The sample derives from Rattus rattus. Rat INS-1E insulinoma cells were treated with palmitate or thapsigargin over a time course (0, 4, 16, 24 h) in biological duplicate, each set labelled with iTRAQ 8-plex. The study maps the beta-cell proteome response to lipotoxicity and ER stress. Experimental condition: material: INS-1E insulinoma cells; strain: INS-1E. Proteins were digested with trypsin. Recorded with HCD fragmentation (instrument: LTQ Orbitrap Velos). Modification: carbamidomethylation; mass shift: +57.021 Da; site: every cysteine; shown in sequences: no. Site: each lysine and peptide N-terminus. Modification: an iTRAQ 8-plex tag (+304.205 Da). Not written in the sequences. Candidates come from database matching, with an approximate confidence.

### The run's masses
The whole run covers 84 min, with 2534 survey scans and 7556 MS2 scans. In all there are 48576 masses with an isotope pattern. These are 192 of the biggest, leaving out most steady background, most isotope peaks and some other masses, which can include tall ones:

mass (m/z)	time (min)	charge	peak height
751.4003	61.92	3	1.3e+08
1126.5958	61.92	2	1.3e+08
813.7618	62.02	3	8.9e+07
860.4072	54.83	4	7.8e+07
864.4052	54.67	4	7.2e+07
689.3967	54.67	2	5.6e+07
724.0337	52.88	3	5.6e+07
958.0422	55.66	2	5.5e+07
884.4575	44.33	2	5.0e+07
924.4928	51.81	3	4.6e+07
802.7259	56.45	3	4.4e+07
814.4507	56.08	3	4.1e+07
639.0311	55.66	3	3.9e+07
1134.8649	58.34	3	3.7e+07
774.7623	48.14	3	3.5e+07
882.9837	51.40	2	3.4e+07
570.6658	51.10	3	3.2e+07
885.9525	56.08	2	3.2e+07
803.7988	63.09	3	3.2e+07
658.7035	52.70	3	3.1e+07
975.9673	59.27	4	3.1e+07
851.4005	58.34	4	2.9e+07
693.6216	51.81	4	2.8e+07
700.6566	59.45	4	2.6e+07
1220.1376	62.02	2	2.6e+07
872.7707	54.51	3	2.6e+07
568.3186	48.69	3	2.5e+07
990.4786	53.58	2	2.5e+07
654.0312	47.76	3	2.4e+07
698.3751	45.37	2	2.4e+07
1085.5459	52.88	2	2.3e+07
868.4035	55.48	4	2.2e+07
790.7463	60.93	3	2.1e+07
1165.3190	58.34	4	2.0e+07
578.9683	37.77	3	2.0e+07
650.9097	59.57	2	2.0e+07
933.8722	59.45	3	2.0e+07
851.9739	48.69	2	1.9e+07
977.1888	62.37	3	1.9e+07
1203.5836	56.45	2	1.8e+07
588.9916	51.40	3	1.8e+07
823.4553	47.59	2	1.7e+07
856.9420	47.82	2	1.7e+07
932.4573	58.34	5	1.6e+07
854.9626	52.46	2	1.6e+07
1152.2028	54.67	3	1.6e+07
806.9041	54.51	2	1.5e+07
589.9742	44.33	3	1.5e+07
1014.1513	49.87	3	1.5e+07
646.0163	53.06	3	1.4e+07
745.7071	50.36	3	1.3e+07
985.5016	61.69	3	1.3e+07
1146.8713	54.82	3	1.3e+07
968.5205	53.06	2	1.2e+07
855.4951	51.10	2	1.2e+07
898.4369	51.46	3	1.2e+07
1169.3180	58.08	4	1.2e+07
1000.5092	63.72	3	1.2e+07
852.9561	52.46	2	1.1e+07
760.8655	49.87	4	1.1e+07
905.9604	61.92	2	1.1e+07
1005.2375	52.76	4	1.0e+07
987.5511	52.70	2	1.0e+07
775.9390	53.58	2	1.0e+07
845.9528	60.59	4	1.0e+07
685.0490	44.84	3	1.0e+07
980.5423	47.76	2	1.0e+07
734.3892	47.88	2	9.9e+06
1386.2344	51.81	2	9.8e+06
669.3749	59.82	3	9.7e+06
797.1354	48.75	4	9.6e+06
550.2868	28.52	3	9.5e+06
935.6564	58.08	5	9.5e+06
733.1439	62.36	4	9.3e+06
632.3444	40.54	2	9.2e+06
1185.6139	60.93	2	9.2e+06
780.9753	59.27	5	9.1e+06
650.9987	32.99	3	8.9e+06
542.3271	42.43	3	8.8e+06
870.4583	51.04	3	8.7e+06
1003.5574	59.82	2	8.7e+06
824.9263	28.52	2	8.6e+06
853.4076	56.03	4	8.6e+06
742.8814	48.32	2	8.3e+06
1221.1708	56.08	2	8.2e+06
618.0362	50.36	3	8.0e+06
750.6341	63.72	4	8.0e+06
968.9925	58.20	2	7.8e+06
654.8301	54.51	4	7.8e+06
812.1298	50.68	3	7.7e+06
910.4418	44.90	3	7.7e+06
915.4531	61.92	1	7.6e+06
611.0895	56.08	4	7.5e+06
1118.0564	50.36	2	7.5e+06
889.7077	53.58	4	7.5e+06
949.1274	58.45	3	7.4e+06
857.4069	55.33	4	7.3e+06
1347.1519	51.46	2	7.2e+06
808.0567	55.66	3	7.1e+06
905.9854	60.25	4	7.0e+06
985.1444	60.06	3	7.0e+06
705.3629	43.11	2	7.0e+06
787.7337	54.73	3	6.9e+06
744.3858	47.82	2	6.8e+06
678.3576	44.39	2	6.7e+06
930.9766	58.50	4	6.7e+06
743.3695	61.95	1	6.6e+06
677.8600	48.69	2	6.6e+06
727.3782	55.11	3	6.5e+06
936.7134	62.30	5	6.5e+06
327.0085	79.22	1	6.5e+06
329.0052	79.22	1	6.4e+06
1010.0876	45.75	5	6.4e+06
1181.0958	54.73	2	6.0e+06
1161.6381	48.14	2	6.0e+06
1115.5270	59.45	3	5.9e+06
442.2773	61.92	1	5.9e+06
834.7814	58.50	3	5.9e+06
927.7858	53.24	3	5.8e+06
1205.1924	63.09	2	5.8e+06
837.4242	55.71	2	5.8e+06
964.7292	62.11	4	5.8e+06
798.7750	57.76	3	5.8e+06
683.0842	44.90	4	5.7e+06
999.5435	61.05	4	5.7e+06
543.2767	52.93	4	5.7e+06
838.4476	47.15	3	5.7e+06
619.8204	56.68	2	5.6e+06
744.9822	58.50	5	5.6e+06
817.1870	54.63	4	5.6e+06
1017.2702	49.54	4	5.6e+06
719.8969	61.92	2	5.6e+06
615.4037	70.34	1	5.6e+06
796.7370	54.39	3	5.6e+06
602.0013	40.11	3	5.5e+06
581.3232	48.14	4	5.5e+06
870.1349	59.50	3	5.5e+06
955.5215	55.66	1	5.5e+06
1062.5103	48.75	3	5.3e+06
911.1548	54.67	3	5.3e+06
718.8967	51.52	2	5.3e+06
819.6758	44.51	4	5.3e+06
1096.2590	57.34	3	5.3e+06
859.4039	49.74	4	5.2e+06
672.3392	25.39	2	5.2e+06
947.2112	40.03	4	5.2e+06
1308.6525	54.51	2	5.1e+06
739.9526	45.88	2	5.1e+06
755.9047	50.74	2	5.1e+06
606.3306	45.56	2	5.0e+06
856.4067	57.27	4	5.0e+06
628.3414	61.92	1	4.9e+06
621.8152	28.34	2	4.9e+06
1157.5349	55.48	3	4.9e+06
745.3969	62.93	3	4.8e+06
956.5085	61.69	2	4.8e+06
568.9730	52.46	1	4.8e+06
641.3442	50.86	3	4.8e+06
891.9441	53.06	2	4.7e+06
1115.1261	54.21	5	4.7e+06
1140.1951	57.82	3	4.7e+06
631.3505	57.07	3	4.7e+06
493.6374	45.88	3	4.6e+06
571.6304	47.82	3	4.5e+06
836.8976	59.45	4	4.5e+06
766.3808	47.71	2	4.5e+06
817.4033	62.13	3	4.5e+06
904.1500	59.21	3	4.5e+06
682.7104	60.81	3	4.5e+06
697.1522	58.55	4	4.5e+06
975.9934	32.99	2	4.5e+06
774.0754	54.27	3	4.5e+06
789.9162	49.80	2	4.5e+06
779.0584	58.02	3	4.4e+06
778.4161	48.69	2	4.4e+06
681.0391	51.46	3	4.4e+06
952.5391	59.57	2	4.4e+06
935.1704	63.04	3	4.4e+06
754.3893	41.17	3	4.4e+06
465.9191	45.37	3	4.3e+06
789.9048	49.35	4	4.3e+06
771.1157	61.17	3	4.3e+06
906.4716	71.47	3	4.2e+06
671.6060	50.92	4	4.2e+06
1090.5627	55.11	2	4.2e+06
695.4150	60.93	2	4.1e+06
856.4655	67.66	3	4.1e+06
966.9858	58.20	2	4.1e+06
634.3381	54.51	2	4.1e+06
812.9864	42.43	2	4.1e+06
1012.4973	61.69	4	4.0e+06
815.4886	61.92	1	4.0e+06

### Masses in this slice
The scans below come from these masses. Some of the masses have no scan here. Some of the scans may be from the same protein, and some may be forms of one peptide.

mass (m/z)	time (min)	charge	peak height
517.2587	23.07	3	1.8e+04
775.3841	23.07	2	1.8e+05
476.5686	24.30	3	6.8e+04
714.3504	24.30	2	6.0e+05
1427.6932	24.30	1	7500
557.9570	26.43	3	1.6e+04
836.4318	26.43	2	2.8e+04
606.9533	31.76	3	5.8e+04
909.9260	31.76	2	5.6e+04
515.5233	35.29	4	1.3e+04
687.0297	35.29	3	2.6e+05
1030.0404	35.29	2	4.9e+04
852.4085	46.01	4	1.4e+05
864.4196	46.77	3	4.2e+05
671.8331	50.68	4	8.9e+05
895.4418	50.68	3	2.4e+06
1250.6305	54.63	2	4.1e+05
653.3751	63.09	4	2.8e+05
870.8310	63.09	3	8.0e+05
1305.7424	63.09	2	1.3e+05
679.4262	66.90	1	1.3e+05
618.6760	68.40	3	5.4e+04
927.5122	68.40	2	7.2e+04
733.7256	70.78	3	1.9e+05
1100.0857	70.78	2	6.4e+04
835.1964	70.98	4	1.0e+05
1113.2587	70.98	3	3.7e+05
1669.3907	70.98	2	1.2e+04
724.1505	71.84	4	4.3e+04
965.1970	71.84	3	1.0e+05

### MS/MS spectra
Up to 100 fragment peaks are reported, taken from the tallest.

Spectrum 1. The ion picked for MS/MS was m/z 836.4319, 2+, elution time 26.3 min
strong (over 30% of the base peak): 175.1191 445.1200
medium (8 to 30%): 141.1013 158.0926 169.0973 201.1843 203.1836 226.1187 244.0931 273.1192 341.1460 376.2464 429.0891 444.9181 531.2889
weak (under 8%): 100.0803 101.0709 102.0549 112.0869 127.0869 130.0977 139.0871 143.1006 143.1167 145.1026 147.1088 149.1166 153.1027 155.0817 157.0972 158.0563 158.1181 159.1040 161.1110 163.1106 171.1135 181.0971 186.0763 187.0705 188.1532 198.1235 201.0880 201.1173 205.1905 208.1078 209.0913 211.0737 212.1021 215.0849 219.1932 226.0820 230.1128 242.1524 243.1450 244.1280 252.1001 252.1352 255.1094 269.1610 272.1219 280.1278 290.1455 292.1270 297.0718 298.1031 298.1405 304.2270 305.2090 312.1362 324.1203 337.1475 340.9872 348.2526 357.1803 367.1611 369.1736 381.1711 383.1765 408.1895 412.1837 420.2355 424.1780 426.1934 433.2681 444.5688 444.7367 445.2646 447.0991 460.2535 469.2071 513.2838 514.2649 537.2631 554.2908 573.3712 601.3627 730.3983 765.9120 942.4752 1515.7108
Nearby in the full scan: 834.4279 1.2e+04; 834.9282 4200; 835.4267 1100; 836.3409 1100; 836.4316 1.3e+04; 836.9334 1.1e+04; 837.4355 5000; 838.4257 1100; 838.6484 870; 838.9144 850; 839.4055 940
Assignments:
y(1) 175.1191
y(2) 290.1455
y(4) 460.2535
y(5) 531.2889
y(9) 942.4752
b(1) 376.2464
b(2) 433.2681
b(4) 601.3627
b(5) 730.3983
y(1)-NH3 158.0926
y(2)-NH3 273.1192
y(5)-H2O 513.2838
y(5)-NH3 514.2649
a(1) 348.2526
a(4) 573.3712
internal GPA 226.1187
internal AGI 242.1524
internal DAG 244.0931
internal AEA 272.1219
internal PAE-H2O 280.1278
internal PAE 298.1405
internal PQD 341.1460
internal DAGI 357.1803
internal PAEA 369.1736
internal APQD 412.1837
internal EAPQ 426.1934
internal PQDAG 469.2071
Q immonium 101.0709
E immonium 102.0549
R-NH3 immonium 112.0869
tag ion 305.2090
Peptide: AGPAEAPQDAGIDR (confident)
Source protein: Zinc finger protein 446 (Zfp446, A0A8I6G8G3, Rattus norvegicus)

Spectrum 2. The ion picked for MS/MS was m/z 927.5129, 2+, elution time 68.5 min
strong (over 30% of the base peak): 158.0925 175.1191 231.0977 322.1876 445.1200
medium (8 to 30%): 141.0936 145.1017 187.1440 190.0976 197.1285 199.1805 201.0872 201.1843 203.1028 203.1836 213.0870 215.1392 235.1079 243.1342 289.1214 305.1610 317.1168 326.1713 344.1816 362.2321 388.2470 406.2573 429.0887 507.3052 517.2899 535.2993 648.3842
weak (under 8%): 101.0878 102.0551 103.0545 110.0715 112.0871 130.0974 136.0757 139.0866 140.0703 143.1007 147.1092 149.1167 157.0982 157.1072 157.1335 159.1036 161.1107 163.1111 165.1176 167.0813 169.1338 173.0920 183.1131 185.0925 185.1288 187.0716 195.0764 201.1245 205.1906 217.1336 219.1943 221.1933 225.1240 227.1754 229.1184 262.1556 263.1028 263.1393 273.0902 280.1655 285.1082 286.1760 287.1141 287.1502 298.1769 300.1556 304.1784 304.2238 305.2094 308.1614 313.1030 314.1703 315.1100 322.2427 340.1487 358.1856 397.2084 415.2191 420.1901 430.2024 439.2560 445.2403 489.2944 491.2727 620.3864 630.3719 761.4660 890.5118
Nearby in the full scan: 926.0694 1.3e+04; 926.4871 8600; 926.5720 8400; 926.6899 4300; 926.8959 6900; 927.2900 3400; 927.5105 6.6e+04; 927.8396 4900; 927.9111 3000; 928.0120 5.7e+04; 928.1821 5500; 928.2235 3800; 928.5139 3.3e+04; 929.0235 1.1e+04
Assignments:
y(1) 175.1191
y(2) 322.1876
b(1) 406.2573
b(2) 535.2993
b(3) 648.3842
b(4) 761.4660
b(5) 890.5118
y(1)-H2O 157.1072
y(1)-NH3 158.0925
y(2)-H2O 304.1784
y(2)-NH3 305.1610
y(3)-NH3 420.1901
b(2)-H2O 517.2899
b(3)-H2O 630.3719
a(2) 507.3052
a(3) 620.3864
internal TLA 286.1760
internal LAE 314.1703
internal LET-H2O 326.1713
internal LET 344.1816
internal ETLA 415.2191
E immonium 102.0551
R-NH3 immonium 112.0871
tag ion 305.2094
Peptide: TELLETLAEIDFR (confident)
Source protein: Huntingtin (Htt, P51111, Rattus norvegicus)

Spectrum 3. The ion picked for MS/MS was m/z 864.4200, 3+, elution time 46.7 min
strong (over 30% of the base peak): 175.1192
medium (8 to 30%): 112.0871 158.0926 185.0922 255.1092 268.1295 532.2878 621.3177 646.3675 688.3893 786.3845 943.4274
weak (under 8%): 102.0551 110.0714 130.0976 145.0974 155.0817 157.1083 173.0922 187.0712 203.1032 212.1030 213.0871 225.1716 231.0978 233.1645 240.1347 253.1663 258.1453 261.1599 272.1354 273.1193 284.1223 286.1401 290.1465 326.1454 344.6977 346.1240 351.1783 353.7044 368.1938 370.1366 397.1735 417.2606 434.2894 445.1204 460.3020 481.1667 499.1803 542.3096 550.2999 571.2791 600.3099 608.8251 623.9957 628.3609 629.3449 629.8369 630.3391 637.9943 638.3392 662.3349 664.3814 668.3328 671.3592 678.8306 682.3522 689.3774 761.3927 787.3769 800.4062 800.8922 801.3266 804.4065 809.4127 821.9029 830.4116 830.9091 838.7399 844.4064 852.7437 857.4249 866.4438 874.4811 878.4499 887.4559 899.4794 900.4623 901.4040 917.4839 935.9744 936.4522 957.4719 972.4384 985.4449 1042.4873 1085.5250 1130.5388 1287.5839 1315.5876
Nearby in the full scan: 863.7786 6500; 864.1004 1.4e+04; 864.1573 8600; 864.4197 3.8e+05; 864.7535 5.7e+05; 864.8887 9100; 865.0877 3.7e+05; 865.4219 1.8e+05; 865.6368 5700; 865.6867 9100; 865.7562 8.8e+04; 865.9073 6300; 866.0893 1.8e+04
Assignments: no ion series assigned
Peptide: unidentified

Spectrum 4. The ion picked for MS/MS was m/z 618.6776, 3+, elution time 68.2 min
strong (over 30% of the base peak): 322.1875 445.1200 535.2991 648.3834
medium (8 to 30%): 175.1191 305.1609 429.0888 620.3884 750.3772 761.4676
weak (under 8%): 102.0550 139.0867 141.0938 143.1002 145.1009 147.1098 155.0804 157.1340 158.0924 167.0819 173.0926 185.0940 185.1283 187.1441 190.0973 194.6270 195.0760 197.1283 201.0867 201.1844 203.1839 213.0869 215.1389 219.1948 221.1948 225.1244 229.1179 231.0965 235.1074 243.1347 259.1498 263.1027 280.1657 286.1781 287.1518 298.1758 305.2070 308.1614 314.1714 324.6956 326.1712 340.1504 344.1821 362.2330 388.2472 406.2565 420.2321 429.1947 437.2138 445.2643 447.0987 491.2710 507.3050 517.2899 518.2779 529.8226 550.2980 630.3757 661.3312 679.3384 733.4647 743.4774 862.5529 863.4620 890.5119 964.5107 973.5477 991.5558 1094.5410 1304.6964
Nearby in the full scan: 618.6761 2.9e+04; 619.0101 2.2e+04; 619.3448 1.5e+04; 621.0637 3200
The same neutral mass as scan 2, in a different charge state and at about the same time. Recurring here: scan 2's b(1), b(2), b(3), b(4), b(5), y(1) and y(2).
Assignments:
y(1) 175.1191
y(2) 322.1875
y(3) 437.2138
y(4) 550.2980
y(5) 679.3384
y(6) 750.3772
y(7) 863.4620
y(8) 964.5107
b(1) 406.2565
b(2) 535.2991
b(3) 648.3834
b(4) 761.4676
b(5) 890.5119
b(6) 991.5558
y(1)-NH3 158.0924
y(2)-NH3 305.1609
y(5)-H2O 661.3312
b(2)-H2O 517.2899
b(3)-H2O 630.3757
b(6)-H2O 973.5477
a(2) 507.3050
a(3) 620.3884
a(4) 733.4647
internal LA-CO 157.1340
internal AE-CO 173.0926
internal LA 185.1283
internal TL-CO 187.1441
internal TL-H2O 197.1283
internal AE 201.0867
internal ET-H2O 213.0869
internal TL 215.1389
internal EL-H2O 225.1244
internal ID 229.1179
internal ET 231.0965
internal DF-CO 235.1074
internal EL 243.1347
internal DF 263.1027
internal TLA 286.1781
internal LAE 314.1714
internal LET-H2O 326.1712
internal LET 344.1821
internal AEID 429.1947
E immonium 102.0550
tag ion 305.2070
Peptide: TELLETLAEIDFR (confident)
Source protein: Huntingtin (Htt, P51111, Rattus norvegicus)

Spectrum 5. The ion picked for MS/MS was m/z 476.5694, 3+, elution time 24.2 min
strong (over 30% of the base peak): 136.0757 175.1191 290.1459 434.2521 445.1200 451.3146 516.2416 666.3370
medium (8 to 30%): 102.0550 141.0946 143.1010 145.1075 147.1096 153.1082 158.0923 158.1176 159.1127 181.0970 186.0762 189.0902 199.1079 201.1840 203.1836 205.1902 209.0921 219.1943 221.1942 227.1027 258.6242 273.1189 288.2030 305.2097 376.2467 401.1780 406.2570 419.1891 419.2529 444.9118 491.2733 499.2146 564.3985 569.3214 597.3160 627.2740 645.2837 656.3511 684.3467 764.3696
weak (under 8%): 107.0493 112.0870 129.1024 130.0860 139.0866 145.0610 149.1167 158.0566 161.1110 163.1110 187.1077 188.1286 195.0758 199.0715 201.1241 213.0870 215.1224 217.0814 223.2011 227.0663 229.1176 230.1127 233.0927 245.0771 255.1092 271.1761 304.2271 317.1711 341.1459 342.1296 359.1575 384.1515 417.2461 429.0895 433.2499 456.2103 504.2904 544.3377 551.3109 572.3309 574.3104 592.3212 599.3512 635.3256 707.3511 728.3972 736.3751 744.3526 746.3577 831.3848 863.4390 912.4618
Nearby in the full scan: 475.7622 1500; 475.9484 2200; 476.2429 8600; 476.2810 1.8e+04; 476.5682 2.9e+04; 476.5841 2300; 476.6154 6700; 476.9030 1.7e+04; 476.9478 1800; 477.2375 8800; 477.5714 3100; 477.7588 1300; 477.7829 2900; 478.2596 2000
Assignments:
y(1) 175.1191
y(2) 290.1459
y(3) 419.1891
y(4) 516.2416
y(4)²⁺ 258.6242
y(5) 645.2837
y(6) 744.3526
y(7) 831.3848
b(1) 434.2521
b(2) 597.3160
b(3) 684.3467
b(5) 912.4618
y(1)-NH3 158.0923
y(2)-NH3 273.1189
y(3)-H2O 401.1780
y(4)-NH3 499.2146
y(5)-H2O 627.2740
b(3)-H2O 666.3370
a(1) 406.2570
a(2) 569.3214
a(3) 656.3511
internal SV-CO 159.1127
internal SV 187.1077
internal EP-CO 199.1079
internal VE-CO 201.1241
internal EP-H2O 209.0921
internal ED-CO 217.0814
internal ED-H2O 227.0663
internal EP 227.1027
internal VE 229.1176
internal ED 245.0771
internal PED 342.1296
E immonium 102.0550
R-NH3 immonium 112.0870
Y immonium 136.0757
tag ion 305.2097
Peptide: EYSVEPEDR (confident)
Source protein: Ribosomal oxygenase 2 (Riox2, Q8CFC1, Rattus norvegicus)

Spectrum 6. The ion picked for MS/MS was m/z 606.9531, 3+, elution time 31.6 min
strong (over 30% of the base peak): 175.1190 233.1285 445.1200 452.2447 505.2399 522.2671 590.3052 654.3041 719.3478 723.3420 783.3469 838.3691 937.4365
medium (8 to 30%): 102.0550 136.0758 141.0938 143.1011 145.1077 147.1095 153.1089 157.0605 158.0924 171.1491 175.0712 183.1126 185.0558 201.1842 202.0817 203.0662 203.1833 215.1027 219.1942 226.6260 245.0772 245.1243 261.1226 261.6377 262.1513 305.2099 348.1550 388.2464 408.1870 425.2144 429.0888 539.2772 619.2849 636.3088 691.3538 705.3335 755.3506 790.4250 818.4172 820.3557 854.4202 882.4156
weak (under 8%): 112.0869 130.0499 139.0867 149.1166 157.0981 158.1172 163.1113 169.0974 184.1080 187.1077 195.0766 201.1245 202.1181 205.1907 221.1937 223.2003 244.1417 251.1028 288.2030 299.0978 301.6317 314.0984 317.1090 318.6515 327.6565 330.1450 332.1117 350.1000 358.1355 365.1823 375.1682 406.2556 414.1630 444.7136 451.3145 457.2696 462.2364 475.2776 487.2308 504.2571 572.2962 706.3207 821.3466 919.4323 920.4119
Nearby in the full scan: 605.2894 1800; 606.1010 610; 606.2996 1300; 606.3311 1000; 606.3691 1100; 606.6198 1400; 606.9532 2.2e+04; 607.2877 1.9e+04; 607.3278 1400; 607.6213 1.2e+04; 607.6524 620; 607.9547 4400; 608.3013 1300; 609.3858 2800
Assignments:
y(1) 175.1190
y(2) 262.1513
y(3) 425.2144
y(4) 522.2671
y(4)²⁺ 261.6377
y(5) 636.3088
y(6) 723.3420
y(7) 838.3691
y(8) 937.4365
b(1) 452.2447
b(2) 539.2772
b(3) 654.3041
b(4) 783.3469
b(5) 882.4156
y(1)-NH3 158.0924
y(2)-H2O 244.1417
y(2)-NH3 245.1243
y(3)-NH3 408.1870
y(4)-H2O 504.2571
y(4)-NH3 505.2399
y(5)-NH3 619.2849
y(6)-H2O 705.3335
y(6)-NH3 706.3207
y(7)-H2O 820.3557
y(7)-NH3 821.3466
y(8)-H2O 919.4323
y(8)-NH3 920.4119
b(2)-CH4SO 475.2776
b(3)-CH4SO 590.3052
b(4)-CH4SO 719.3478
b(5)-CH4SO 818.4172
a(4) 755.3506
a(5) 854.4202
internal SD-CO 175.0712
internal SD-H2O 185.0558
internal VD-CO 187.1077
internal SN 202.0817
internal SD 203.0662
internal VD 215.1027
internal PY-CO 233.1285
internal DE 245.0772
internal YS 251.1028
internal PY 261.1226
internal DSN-H2O 299.0978
internal SDE-H2O 314.0984
internal DSN 317.1090
internal PYS-H2O 330.1450
internal SDE 332.1117
internal PYS 348.1550
internal NPY 375.1682
internal DSNP 414.1630
E immonium 102.0550
R-NH3 immonium 112.0869
Y immonium 136.0758
tag ion 305.2099
Peptide: M(ox)SDEVVDSNPYSR (confident)
Source protein: Ubiquitin-like modifier-activating enzyme 5 (Uba5, Q5M7A4, Rattus norvegicus)

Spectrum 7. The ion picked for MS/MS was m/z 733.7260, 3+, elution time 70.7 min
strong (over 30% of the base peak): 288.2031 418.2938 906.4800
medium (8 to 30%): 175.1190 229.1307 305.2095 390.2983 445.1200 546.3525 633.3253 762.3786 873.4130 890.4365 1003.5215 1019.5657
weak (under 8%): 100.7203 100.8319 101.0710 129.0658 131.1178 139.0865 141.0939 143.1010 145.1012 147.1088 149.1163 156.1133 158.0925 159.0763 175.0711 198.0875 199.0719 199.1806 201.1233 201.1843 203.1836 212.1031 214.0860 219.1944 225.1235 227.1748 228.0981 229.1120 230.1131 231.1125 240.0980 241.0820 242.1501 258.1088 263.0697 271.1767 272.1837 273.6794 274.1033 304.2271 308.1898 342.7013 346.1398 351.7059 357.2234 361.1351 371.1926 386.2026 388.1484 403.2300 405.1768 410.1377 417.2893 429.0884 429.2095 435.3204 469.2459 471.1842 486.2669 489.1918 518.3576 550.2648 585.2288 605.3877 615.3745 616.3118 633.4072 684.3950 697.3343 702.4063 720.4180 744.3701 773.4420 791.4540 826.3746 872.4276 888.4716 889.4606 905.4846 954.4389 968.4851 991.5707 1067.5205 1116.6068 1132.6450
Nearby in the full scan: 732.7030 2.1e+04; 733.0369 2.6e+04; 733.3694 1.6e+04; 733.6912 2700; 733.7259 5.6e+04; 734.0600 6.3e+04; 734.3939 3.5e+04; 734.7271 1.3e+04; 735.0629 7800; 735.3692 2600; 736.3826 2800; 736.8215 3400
Assignments:
y(1) 175.1190
y(2) 288.2031
y(3) 403.2300
y(4) 550.2648
y(5) 697.3343
y(6) 826.3746
y(7) 954.4389
y(8) 1067.5205
b(1) 418.2938
b(2) 546.3525
b(4) 720.4180
b(5) 791.4540
b(6) 906.4800
b(7) 1019.5657
b(8) 1132.6450
y(1)-NH3 158.0925
y(2)-NH3 271.1767
y(3)-NH3 386.2026
y(4)-CH4SO 486.2669
y(5)-CH4SO 633.3253
y(6)-CH4SO 762.3786
y(6)-NH3²⁺ 405.1768
y(7)-CH4SO 890.4365
y(8)-CH4SO 1003.5215
y(9)-CH4SO 1116.6068
b(3)-H2O 615.3745
b(4)-H2O 702.4063
b(5)-H2O 773.4420
b(6)-H2O 888.4716
b(6)-NH3 889.4606
a(1) 390.2983
a(2) 518.3576
a(3) 605.3877
a(7) 991.5707
internal SA 159.0763
internal SS 175.0711
internal LI-CO 199.1806
internal LI 227.1748
internal QE-CO 230.1131
internal QE-H2O 240.0980
internal IQ 242.1501
internal QE 258.1088
internal M(ox)D 263.0697
internal SAD 274.1033
internal SSAD 361.1351
internal IQE 371.1926
internal FM(ox)D 410.1377
Q immonium 101.0710
tag ion 305.2095
y(2)-NH3 isotope 272.1837
Peptide: IQSSADLIIQEFM(ox)DLR (confident)
Source protein: Dystonin (Dst, A0A8I5ZQD4, Rattus norvegicus)

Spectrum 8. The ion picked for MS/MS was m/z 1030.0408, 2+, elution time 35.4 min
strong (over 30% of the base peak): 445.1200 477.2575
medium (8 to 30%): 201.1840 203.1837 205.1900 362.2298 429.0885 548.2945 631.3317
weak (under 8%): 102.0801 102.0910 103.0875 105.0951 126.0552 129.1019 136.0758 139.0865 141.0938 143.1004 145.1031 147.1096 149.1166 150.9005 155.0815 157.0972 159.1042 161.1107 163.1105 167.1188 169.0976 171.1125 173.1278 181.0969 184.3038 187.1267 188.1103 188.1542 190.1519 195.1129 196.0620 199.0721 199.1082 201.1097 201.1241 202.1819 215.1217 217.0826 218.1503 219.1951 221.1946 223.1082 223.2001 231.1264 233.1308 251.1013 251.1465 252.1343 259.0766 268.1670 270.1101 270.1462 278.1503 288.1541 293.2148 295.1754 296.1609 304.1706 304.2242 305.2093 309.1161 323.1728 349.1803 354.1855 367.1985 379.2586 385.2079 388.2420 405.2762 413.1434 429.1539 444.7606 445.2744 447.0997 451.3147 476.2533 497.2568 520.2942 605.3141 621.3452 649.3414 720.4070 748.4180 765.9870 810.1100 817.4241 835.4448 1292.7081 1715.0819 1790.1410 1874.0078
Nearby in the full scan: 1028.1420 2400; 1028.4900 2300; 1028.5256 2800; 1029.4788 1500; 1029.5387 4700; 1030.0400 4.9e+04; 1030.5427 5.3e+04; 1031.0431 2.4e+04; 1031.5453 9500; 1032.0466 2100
Assignments:
y(1) 451.3147
b(1) 362.2298
b(2) 477.2575
b(3) 548.2945
b(4) 649.3414
b(6) 835.4448
b(4)-H2O 631.3317
b(6)-H2O 817.4241
a(3) 520.2942
a(4) 621.3452
internal PTA-H2O 252.1343
internal PTA 270.1462
internal PPT-H2O 278.1503
internal TVS 288.1541
internal PPT 296.1609
internal PPTA 367.1985
Y immonium 136.0758
tag ion 305.2093
Peptide: GDATVSYEDPPTAK (confident)
Source protein: EWS RNA-binding protein 1 (Ewsr1, A0A140UHY3, Rattus norvegicus)

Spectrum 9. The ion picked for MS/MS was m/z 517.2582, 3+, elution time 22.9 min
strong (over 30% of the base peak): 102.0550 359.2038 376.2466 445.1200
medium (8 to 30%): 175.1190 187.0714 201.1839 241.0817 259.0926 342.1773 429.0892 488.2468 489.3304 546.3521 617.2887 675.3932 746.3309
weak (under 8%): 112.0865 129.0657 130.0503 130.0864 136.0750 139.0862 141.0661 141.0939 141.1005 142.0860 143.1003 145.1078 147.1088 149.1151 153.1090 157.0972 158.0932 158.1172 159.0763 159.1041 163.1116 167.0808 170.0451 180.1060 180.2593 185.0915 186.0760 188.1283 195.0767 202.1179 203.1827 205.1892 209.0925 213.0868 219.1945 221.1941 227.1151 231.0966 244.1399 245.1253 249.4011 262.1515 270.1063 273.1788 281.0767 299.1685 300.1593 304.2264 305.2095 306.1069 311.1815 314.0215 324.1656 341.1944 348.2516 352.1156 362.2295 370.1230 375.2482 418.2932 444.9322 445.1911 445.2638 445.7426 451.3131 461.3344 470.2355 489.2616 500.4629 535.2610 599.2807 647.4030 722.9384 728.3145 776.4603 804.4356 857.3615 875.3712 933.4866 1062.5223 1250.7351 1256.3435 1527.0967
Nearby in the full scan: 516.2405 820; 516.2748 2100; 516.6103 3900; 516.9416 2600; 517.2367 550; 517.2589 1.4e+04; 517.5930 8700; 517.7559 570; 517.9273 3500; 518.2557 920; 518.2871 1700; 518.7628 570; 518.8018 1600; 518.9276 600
Assignments:
y(1) 175.1190
y(2) 262.1515
y(3) 359.2038
y(3)²⁺ 180.1060
y(4) 488.2468
y(5) 617.2887
y(6) 746.3309
y(7) 875.3712
b(1) 376.2466
b(2) 489.3304
b(3) 546.3521
b(4) 675.3932
b(5) 804.4356
b(6) 933.4866
b(7) 1062.5223
y(1)-NH3 158.0932
y(2)-H2O 244.1399
y(2)-NH3 245.1253
y(3)-H2O 341.1944
y(3)-NH3 342.1773
y(4)-H2O 470.2355
y(5)-H2O 599.2807
y(6)-H2O 728.3145
y(7)-H2O 857.3615
a(1) 348.2516
a(2) 461.3344
a(4) 647.4030
internal PS-CO 157.0972
internal GE-CO 159.0763
internal PS-H2O 167.0808
internal PS 185.0915
internal GE 187.0714
internal EE-CO 231.0966
internal EE-H2O 241.0817
internal EE 259.0926
internal LGE 300.1593
E immonium 102.0550
R-NH3 immonium 112.0865
tag ion 305.2095
Peptide: ALGEEEEEPSR (confident)
Source protein: Zinc finger protein 428 (Zfp428, D4A7Q6, Rattus norvegicus)

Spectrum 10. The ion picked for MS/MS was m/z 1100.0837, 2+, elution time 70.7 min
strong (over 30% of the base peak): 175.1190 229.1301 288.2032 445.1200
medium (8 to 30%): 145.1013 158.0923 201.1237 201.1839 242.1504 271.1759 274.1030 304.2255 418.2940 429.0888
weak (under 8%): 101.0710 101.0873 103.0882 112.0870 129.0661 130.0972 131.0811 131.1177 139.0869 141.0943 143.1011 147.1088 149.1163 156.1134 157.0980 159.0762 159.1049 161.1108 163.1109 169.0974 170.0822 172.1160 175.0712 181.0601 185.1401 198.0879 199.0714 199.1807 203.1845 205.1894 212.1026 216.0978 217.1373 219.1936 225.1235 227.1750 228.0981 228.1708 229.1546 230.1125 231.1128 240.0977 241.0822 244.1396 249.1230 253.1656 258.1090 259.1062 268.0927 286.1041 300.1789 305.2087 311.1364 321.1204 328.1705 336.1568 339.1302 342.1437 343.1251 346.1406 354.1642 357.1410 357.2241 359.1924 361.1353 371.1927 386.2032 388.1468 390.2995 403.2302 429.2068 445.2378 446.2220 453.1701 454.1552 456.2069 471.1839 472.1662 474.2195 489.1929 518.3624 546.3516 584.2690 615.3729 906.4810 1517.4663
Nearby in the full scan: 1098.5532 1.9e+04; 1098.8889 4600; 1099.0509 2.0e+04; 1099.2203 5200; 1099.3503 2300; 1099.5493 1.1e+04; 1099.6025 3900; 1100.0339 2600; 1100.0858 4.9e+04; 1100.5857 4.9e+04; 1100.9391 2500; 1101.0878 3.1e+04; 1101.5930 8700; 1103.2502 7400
Same neutral mass as scan 7, in a different charge state and at about the same time. The peaks in common include scan 7's b(1), b(2), b(6), y(1), y(2) and y(3).
Assignments:
y(1) 175.1190
y(2) 288.2032
y(3) 403.2302
b(1) 418.2940
b(2) 546.3516
b(6) 906.4810
y(1)-NH3 158.0923
y(2)-NH3 271.1759
y(3)-NH3 386.2032
b(3)-H2O 615.3729
a(1) 390.2995
a(2) 518.3624
internal SAD 274.1030
internal SSAD 361.1353
internal IQE 371.1927
Q immonium 101.0710
R-NH3 immonium 112.0870
tag ion 305.2087
Peptide: IQSSADLIIQEFM(ox)DLR (probable)
Source protein: Dystonin (Dst, A0A8I5ZQD4, Rattus norvegicus)

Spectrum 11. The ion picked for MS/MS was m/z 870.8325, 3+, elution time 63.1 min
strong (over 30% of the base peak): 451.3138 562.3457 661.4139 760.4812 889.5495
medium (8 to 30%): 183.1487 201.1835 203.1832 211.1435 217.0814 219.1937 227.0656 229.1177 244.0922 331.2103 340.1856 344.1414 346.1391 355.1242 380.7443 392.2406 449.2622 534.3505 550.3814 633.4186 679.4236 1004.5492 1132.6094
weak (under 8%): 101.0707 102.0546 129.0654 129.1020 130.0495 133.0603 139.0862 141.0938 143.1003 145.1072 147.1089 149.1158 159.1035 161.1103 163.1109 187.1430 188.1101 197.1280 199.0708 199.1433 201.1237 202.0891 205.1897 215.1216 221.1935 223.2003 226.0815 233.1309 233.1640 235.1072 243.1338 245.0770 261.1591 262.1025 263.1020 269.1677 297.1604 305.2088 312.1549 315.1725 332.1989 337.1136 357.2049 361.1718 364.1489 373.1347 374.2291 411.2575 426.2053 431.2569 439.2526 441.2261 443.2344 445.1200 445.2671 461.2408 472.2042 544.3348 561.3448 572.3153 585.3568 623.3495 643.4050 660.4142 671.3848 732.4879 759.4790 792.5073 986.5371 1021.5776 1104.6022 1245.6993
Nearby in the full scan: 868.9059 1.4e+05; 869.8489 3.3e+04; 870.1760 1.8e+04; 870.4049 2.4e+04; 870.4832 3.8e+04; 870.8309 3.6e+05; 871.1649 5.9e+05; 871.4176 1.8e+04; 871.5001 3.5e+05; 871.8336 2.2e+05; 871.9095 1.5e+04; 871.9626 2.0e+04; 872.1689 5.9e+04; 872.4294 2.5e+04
Assignments:
y(1) 451.3138
y(2) 550.3814
y(3) 679.4236
y(4) 792.5073
b(1) 392.2406
b(2) 449.2622
b(3) 562.3457
b(4) 661.4139
b(5) 760.4812
b(7) 1004.5492
b(8) 1132.6094
b(9) 1245.6993
y(3)-H2O²⁺ 331.2103
b(2)-H2O 431.2569
b(3)-H2O 544.3348
b(4)-H2O 643.4050
b(7)-H2O 986.5371
a(3) 534.3505
a(4) 633.4186
a(5) 732.4879
a(8) 1104.6022
internal LP-CO 183.1487
internal DT-H2O 199.0708
internal VV 199.1433
internal VE-CO 201.1237
internal LP 211.1435
internal DT 217.0814
internal ED-H2O 227.0656
internal VE 229.1177
internal LF-CO 233.1640
internal FD-CO 235.1072
internal LE 243.1338
internal DQ 244.0922
internal ED 245.0770
internal LF 261.1591
internal FD 263.1020
internal PLE 340.1856
internal VED 344.1414
internal FDT-H2O 346.1391
internal EDQ-H2O 355.1242
internal FDT 364.1489
internal EDQ 373.1347
internal PLEV 439.2526
internal VEDQ 472.2042
Q immonium 101.0707
E immonium 102.0546
tag ion 305.2088
Peptide: SGLVVEDQLFDTLPLEVK (confident)
Source protein: Volume-regulated anion channel subunit LRRC8D (Lrrc8d, Q5U308, Rattus norvegicus)

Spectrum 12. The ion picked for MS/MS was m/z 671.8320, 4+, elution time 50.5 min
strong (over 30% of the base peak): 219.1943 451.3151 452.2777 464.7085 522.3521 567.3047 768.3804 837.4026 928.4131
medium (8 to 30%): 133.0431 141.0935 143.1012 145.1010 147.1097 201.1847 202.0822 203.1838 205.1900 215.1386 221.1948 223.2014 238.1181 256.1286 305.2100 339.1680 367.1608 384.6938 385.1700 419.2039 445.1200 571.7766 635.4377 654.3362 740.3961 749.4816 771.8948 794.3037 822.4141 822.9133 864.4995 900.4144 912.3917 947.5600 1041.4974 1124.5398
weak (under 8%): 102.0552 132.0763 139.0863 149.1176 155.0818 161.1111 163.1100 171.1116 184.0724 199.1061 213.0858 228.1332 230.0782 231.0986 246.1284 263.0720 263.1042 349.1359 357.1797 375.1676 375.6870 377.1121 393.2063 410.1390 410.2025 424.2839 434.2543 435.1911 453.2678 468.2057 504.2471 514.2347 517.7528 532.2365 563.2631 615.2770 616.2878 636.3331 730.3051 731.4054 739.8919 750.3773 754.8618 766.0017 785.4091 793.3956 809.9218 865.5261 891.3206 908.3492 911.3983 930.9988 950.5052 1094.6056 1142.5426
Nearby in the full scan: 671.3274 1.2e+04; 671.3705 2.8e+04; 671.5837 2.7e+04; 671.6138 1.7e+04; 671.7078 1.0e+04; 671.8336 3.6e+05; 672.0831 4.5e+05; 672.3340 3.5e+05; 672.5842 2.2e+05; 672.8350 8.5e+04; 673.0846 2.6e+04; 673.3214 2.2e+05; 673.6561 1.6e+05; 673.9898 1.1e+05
Assignments:
y(1) 451.3151
y(2) 522.3521
y(3) 635.4377
y(4) 749.4816
y(5) 864.4995
y(11)²⁺ 771.8948
y(12)²⁺ 822.4141
b(1) 452.2777
b(2) 567.3047
b(3) 654.3362
b(4) 768.3804
b(5) 928.4131
b(6) 1041.4974
b(7) 1142.5426
y(7)-CH4SO 1094.6056
y(11)-CH4SO²⁺ 739.8919
b(3)-H2O 636.3331
b(4)-H2O 750.3773
b(5)-NH3 911.3983
b(7)-H2O 1124.5398
a(1) 424.2839
a(4) 740.3961
a(5) 900.4144
internal PG 155.0818
internal TP-CO 171.1116
internal SN-H2O 184.0724
internal TP 199.1061
internal SN 202.0822
internal TE-H2O 213.0858
internal IT 215.1386
internal NL 228.1332
internal DN 230.0782
internal TE 231.0986
internal TPG-H2O 238.1181
internal TPG 256.1286
internal M(ox)D 263.0720
internal TPGT 357.1797
internal CIT 375.1676
internal M(ox)DN 377.1121
internal PGTE 385.1700
internal FM(ox)D 410.1390
internal GTEF 435.1911
internal PGTEF 532.2365
E immonium 102.0552
C(cam) immonium 133.0431
tag ion 305.2100
y(12)²⁺ isotope 822.9133
Peptide: FDSNCITPGTEFM(ox)DNLAK (confident)
Source protein: 5'-3' exoribonuclease (Xrn2, A6K799, Rattus norvegicus)

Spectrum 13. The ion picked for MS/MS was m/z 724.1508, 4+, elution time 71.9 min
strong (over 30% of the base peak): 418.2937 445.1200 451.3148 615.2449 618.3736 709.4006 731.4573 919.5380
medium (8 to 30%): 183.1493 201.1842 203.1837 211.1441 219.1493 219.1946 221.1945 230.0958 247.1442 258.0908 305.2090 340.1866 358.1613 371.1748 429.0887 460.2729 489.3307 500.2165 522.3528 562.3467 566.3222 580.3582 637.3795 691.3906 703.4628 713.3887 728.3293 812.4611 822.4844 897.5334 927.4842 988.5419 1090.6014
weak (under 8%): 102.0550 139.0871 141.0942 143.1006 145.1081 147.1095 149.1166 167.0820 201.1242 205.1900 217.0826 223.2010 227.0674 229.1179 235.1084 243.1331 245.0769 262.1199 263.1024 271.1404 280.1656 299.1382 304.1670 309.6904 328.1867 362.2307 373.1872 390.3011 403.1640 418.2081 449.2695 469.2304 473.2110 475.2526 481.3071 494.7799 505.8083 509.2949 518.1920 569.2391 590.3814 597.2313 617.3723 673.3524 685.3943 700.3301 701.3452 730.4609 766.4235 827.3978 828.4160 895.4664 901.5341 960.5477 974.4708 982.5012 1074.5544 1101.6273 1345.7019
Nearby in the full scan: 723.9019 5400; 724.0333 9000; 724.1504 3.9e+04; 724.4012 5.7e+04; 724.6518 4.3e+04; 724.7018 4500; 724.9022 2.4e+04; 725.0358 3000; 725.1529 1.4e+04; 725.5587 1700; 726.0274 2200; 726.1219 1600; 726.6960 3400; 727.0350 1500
Assignments:
y(1) 451.3148
y(2) 580.3582
y(3) 709.4006
y(4) 822.4844
y(5) 919.5380
y(5)²⁺ 460.2729
y(7) 1090.6014
b(1) 418.2937
b(2) 489.3307
b(3) 618.3736
b(4) 731.4573
b(6) 988.5419
b(7) 1101.6273
b(9) 1345.7019
y(2)-H2O 562.3467
y(3)-H2O 691.3906
y(5)-H2O 901.5341
a(1) 390.3011
a(3) 590.3814
a(4) 703.4628
a(6) 960.5477
internal LP-CO 183.1493
internal DL-CO 201.1242
internal LP 211.1441
internal ED-CO 217.0826
internal VF-CO 219.1493
internal ED-H2O 227.0674
internal DL 229.1179
internal PC-CO 230.0958
internal EL 243.1331
internal ED 245.0769
internal VF 247.1442
internal PC 258.0908
internal VGN 271.1404
internal FVG 304.1670
internal DLV 328.1867
internal ELP 340.1866
internal LED 358.1613
internal LPC 371.1748
internal CLE 403.1640
internal FVGN 418.2081
internal PLEE 469.2304
internal DLVF 475.2526
internal ELPC 500.2165
internal CLED 518.1920
internal PCLED 615.2449
internal PCLEDL 728.3293
E immonium 102.0550
tag ion 305.2090
Peptide: LAELPCLEDLVFVGNPLEEK (confident)
Source protein: Dynein axonemal light chain 1 (Dnal1, A0A096MJZ0, Rattus norvegicus)

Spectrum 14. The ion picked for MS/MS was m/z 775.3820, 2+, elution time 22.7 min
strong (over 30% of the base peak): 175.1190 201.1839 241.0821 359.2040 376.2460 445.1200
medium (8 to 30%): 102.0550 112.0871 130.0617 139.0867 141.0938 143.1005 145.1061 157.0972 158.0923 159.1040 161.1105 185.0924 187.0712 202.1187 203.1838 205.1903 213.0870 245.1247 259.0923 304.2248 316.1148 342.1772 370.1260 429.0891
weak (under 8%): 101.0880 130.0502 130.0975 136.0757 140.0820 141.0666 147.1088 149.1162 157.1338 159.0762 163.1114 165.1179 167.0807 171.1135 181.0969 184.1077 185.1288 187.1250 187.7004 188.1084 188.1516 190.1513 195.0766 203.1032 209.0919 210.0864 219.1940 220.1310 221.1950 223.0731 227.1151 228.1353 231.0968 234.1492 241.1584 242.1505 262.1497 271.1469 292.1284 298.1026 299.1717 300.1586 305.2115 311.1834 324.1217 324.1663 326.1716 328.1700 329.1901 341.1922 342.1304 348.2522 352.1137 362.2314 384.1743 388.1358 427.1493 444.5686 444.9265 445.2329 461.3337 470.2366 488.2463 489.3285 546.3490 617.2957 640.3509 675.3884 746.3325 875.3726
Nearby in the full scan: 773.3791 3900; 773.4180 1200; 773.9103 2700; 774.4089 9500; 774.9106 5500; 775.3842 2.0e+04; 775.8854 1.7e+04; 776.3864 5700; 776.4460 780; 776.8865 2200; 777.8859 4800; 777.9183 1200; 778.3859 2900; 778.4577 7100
Same neutral mass as scan 9, at another charge and at about the same time. The peaks in common include scan 9's b(4), y(1), y(2), y(3), y(4), y(5), y(6) and y(7).
Assignments:
y(1) 175.1190
y(2) 262.1497
y(3) 359.2040
y(4) 488.2463
y(5) 617.2957
y(6) 746.3325
y(7) 875.3726
b(1) 376.2460
b(2) 489.3285
b(3) 546.3490
b(4) 675.3884
y(1)-NH3 158.0923
y(2)-NH3 245.1247
y(3)-H2O 341.1922
y(3)-NH3 342.1772
y(4)-H2O 470.2366
a(1) 348.2522
a(2) 461.3337
internal GEE-H2O 298.1026
internal LGE 300.1586
internal GEE 316.1148
internal EEE-H2O 370.1260
internal EEE 388.1358
E immonium 102.0550
R-NH3 immonium 112.0871
tag ion 305.2115
Peptide: ALGEEEEEPSR (confident)
Source protein: Zinc finger protein 428 (Zfp428, D4A7Q6, Rattus norvegicus)

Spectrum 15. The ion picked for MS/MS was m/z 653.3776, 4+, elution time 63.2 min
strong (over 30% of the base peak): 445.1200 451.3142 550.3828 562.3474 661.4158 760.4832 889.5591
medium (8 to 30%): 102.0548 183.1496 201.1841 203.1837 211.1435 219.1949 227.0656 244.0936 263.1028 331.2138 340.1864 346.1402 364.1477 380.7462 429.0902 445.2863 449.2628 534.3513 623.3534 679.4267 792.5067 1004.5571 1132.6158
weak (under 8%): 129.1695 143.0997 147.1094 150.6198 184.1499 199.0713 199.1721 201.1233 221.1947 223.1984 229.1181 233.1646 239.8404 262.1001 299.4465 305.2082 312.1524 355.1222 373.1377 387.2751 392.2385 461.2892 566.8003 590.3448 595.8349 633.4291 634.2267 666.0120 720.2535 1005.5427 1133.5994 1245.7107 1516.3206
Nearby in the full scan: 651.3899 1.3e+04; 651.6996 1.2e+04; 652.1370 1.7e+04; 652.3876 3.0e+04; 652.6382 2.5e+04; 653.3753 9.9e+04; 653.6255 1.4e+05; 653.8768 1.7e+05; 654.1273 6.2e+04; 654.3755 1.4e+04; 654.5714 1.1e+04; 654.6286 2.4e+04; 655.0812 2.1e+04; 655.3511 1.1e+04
The same neutral mass as scan 11, in a different charge state and at about the same time. Shared peaks include that scan's b(5), b(7), b(8), b(9), y(1), y(2), y(3) and y(4).
Assignments:
y(1) 451.3142
y(2) 550.3828
y(3) 679.4267
y(4) 792.5067
y(5)²⁺ 445.2863
b(1) 392.2385
b(2) 449.2628
b(3) 562.3474
b(4) 661.4158
b(5) 760.4832
b(7) 1004.5571
b(8) 1132.6158
b(9) 1245.7107
y(3)-H2O²⁺ 331.2138
a(3) 534.3513
a(4) 633.4291
internal LP-CO 183.1496
internal VE-CO 201.1233
internal LP 211.1435
internal VE 229.1181
internal DQ 244.0936
internal FD 263.1028
internal PLE 340.1864
internal FDT-H2O 346.1402
internal EDQ-H2O 355.1222
internal FDT 364.1477
internal EDQ 373.1377
E immonium 102.0548
tag ion 305.2082
internal LP-CO isotope 184.1499
Peptide: SGLVVEDQLFDTLPLEVK (confident)
Source protein: Volume-regulated anion channel subunit LRRC8D (Lrrc8d, Q5U308, Rattus norvegicus)

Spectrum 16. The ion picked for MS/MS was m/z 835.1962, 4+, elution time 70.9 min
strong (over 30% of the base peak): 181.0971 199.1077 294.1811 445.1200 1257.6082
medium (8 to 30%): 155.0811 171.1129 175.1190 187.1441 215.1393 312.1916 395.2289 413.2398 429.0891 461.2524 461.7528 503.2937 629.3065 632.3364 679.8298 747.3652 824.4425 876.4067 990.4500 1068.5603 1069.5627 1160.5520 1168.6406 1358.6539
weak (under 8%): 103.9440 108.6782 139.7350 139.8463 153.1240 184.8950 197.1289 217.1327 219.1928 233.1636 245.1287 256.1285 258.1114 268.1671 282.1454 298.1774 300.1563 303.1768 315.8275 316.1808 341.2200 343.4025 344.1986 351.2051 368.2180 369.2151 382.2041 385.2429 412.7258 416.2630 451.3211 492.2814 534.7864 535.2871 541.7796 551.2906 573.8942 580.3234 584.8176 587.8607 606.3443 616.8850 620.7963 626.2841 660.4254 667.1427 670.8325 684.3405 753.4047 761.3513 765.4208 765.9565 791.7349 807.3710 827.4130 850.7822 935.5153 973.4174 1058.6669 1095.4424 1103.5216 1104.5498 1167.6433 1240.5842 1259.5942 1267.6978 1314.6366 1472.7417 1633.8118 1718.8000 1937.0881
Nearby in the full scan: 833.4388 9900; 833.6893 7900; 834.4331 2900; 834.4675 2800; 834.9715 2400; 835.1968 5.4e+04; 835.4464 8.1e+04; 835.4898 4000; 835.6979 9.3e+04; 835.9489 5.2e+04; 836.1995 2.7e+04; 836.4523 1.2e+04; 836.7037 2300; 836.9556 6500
Assignments:
y(1) 175.1190
y(2) 303.1768
y(3) 416.2630
y(4) 503.2937
y(5) 632.3364
y(6) 747.3652
y(7) 876.4067
y(8) 990.4500
y(9) 1103.5216
y(10) 1160.5520
y(11) 1257.6082
y(11)²⁺ 629.3065
y(12) 1358.6539
y(12)²⁺ 679.8298
b(3) 606.3443
b(4) 753.4047
b(5) 824.4425
b(7) 1068.5603
b(8) 1167.6433
y(8)-NH3 973.4174
y(11)-NH3 1240.5842
y(11)-NH3²⁺ 620.7963
y(12)-H2O²⁺ 670.8325
internal TPG 256.1285
internal PGL 268.1671
internal PTI-H2O 294.1811
internal PTI 312.1916
internal PFV 344.1986
internal ITPG 369.2151
internal PGLN 382.2041
internal PTIT 413.2398
internal PGLNED 626.2841
Peptide: TAEFAPFVVFIAAPTITPGLNEDESLQR (confident)
Source protein: Calcium/calmodulin dependent serine protein kinase (Cask, D4A8M2, Rattus norvegicus)

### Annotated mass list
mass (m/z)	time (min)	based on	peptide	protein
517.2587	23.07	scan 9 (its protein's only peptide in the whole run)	ALGEEEEEPSR	Zfp428 (rests on one peptide)
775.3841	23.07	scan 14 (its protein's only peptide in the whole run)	ALGEEEEEPSR	Zfp428 (rests on one peptide)
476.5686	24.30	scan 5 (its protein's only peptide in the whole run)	EYSVEPEDR	Riox2 (rests on one peptide)
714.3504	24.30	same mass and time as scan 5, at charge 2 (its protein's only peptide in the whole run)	EYSVEPEDR	Riox2 (rests on one peptide)
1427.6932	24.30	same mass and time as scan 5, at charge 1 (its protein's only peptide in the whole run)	EYSVEPEDR	Riox2 (rests on one peptide)
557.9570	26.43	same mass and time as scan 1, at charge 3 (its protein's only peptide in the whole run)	AGPAEAPQDAGIDR	Zfp446 (rests on one peptide)
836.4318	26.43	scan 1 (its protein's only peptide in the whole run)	AGPAEAPQDAGIDR	Zfp446 (rests on one peptide)
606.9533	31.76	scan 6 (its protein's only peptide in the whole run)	M(ox)SDEVVDSNPYSR	Uba5 (rests on one peptide)
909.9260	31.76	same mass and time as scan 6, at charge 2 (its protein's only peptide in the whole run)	M(ox)SDEVVDSNPYSR	Uba5 (rests on one peptide)
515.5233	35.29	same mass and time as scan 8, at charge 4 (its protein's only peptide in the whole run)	GDATVSYEDPPTAK	Ewsr1 (rests on one peptide)
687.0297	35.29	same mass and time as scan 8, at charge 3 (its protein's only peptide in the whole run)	GDATVSYEDPPTAK	Ewsr1 (rests on one peptide)
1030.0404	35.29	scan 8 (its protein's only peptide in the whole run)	GDATVSYEDPPTAK	Ewsr1 (rests on one peptide)
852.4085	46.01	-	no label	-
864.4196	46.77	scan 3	no label	-
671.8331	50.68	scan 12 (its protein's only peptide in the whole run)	FDSNCITPGTEFM(ox)DNLAK	Xrn2 (rests on one peptide)
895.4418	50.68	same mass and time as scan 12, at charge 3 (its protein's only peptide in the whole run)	FDSNCITPGTEFM(ox)DNLAK	Xrn2 (rests on one peptide)
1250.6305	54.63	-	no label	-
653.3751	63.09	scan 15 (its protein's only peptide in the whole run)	SGLVVEDQLFDTLPLEVK	Lrrc8d (rests on one peptide)
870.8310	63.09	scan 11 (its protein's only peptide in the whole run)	SGLVVEDQLFDTLPLEVK	Lrrc8d (rests on one peptide)
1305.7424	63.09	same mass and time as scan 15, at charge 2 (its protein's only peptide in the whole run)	SGLVVEDQLFDTLPLEVK	Lrrc8d (rests on one peptide)
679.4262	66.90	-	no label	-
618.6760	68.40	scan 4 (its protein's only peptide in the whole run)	TELLETLAEIDFR	Htt (rests on one peptide)
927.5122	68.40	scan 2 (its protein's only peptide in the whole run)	TELLETLAEIDFR	Htt (rests on one peptide)
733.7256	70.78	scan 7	IQSSADLIIQEFM(ox)DLR	Dst
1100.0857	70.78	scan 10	IQSSADLIIQEFM(ox)DLR	Dst
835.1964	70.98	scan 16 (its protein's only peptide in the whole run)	TAEFAPFVVFIAAPTITPGLNEDESLQR	Cask (rests on one peptide)
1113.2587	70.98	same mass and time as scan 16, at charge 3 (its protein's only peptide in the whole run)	TAEFAPFVVFIAAPTITPGLNEDESLQR	Cask (rests on one peptide)
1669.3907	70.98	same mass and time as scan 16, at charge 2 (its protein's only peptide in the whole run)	TAEFAPFVVFIAAPTITPGLNEDESLQR	Cask (rests on one peptide)
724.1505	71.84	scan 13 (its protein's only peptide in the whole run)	LAELPCLEDLVFVGNPLEEK	Dnal1 (rests on one peptide)
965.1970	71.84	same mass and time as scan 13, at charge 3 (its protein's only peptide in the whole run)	LAELPCLEDLVFVGNPLEEK	Dnal1 (rests on one peptide)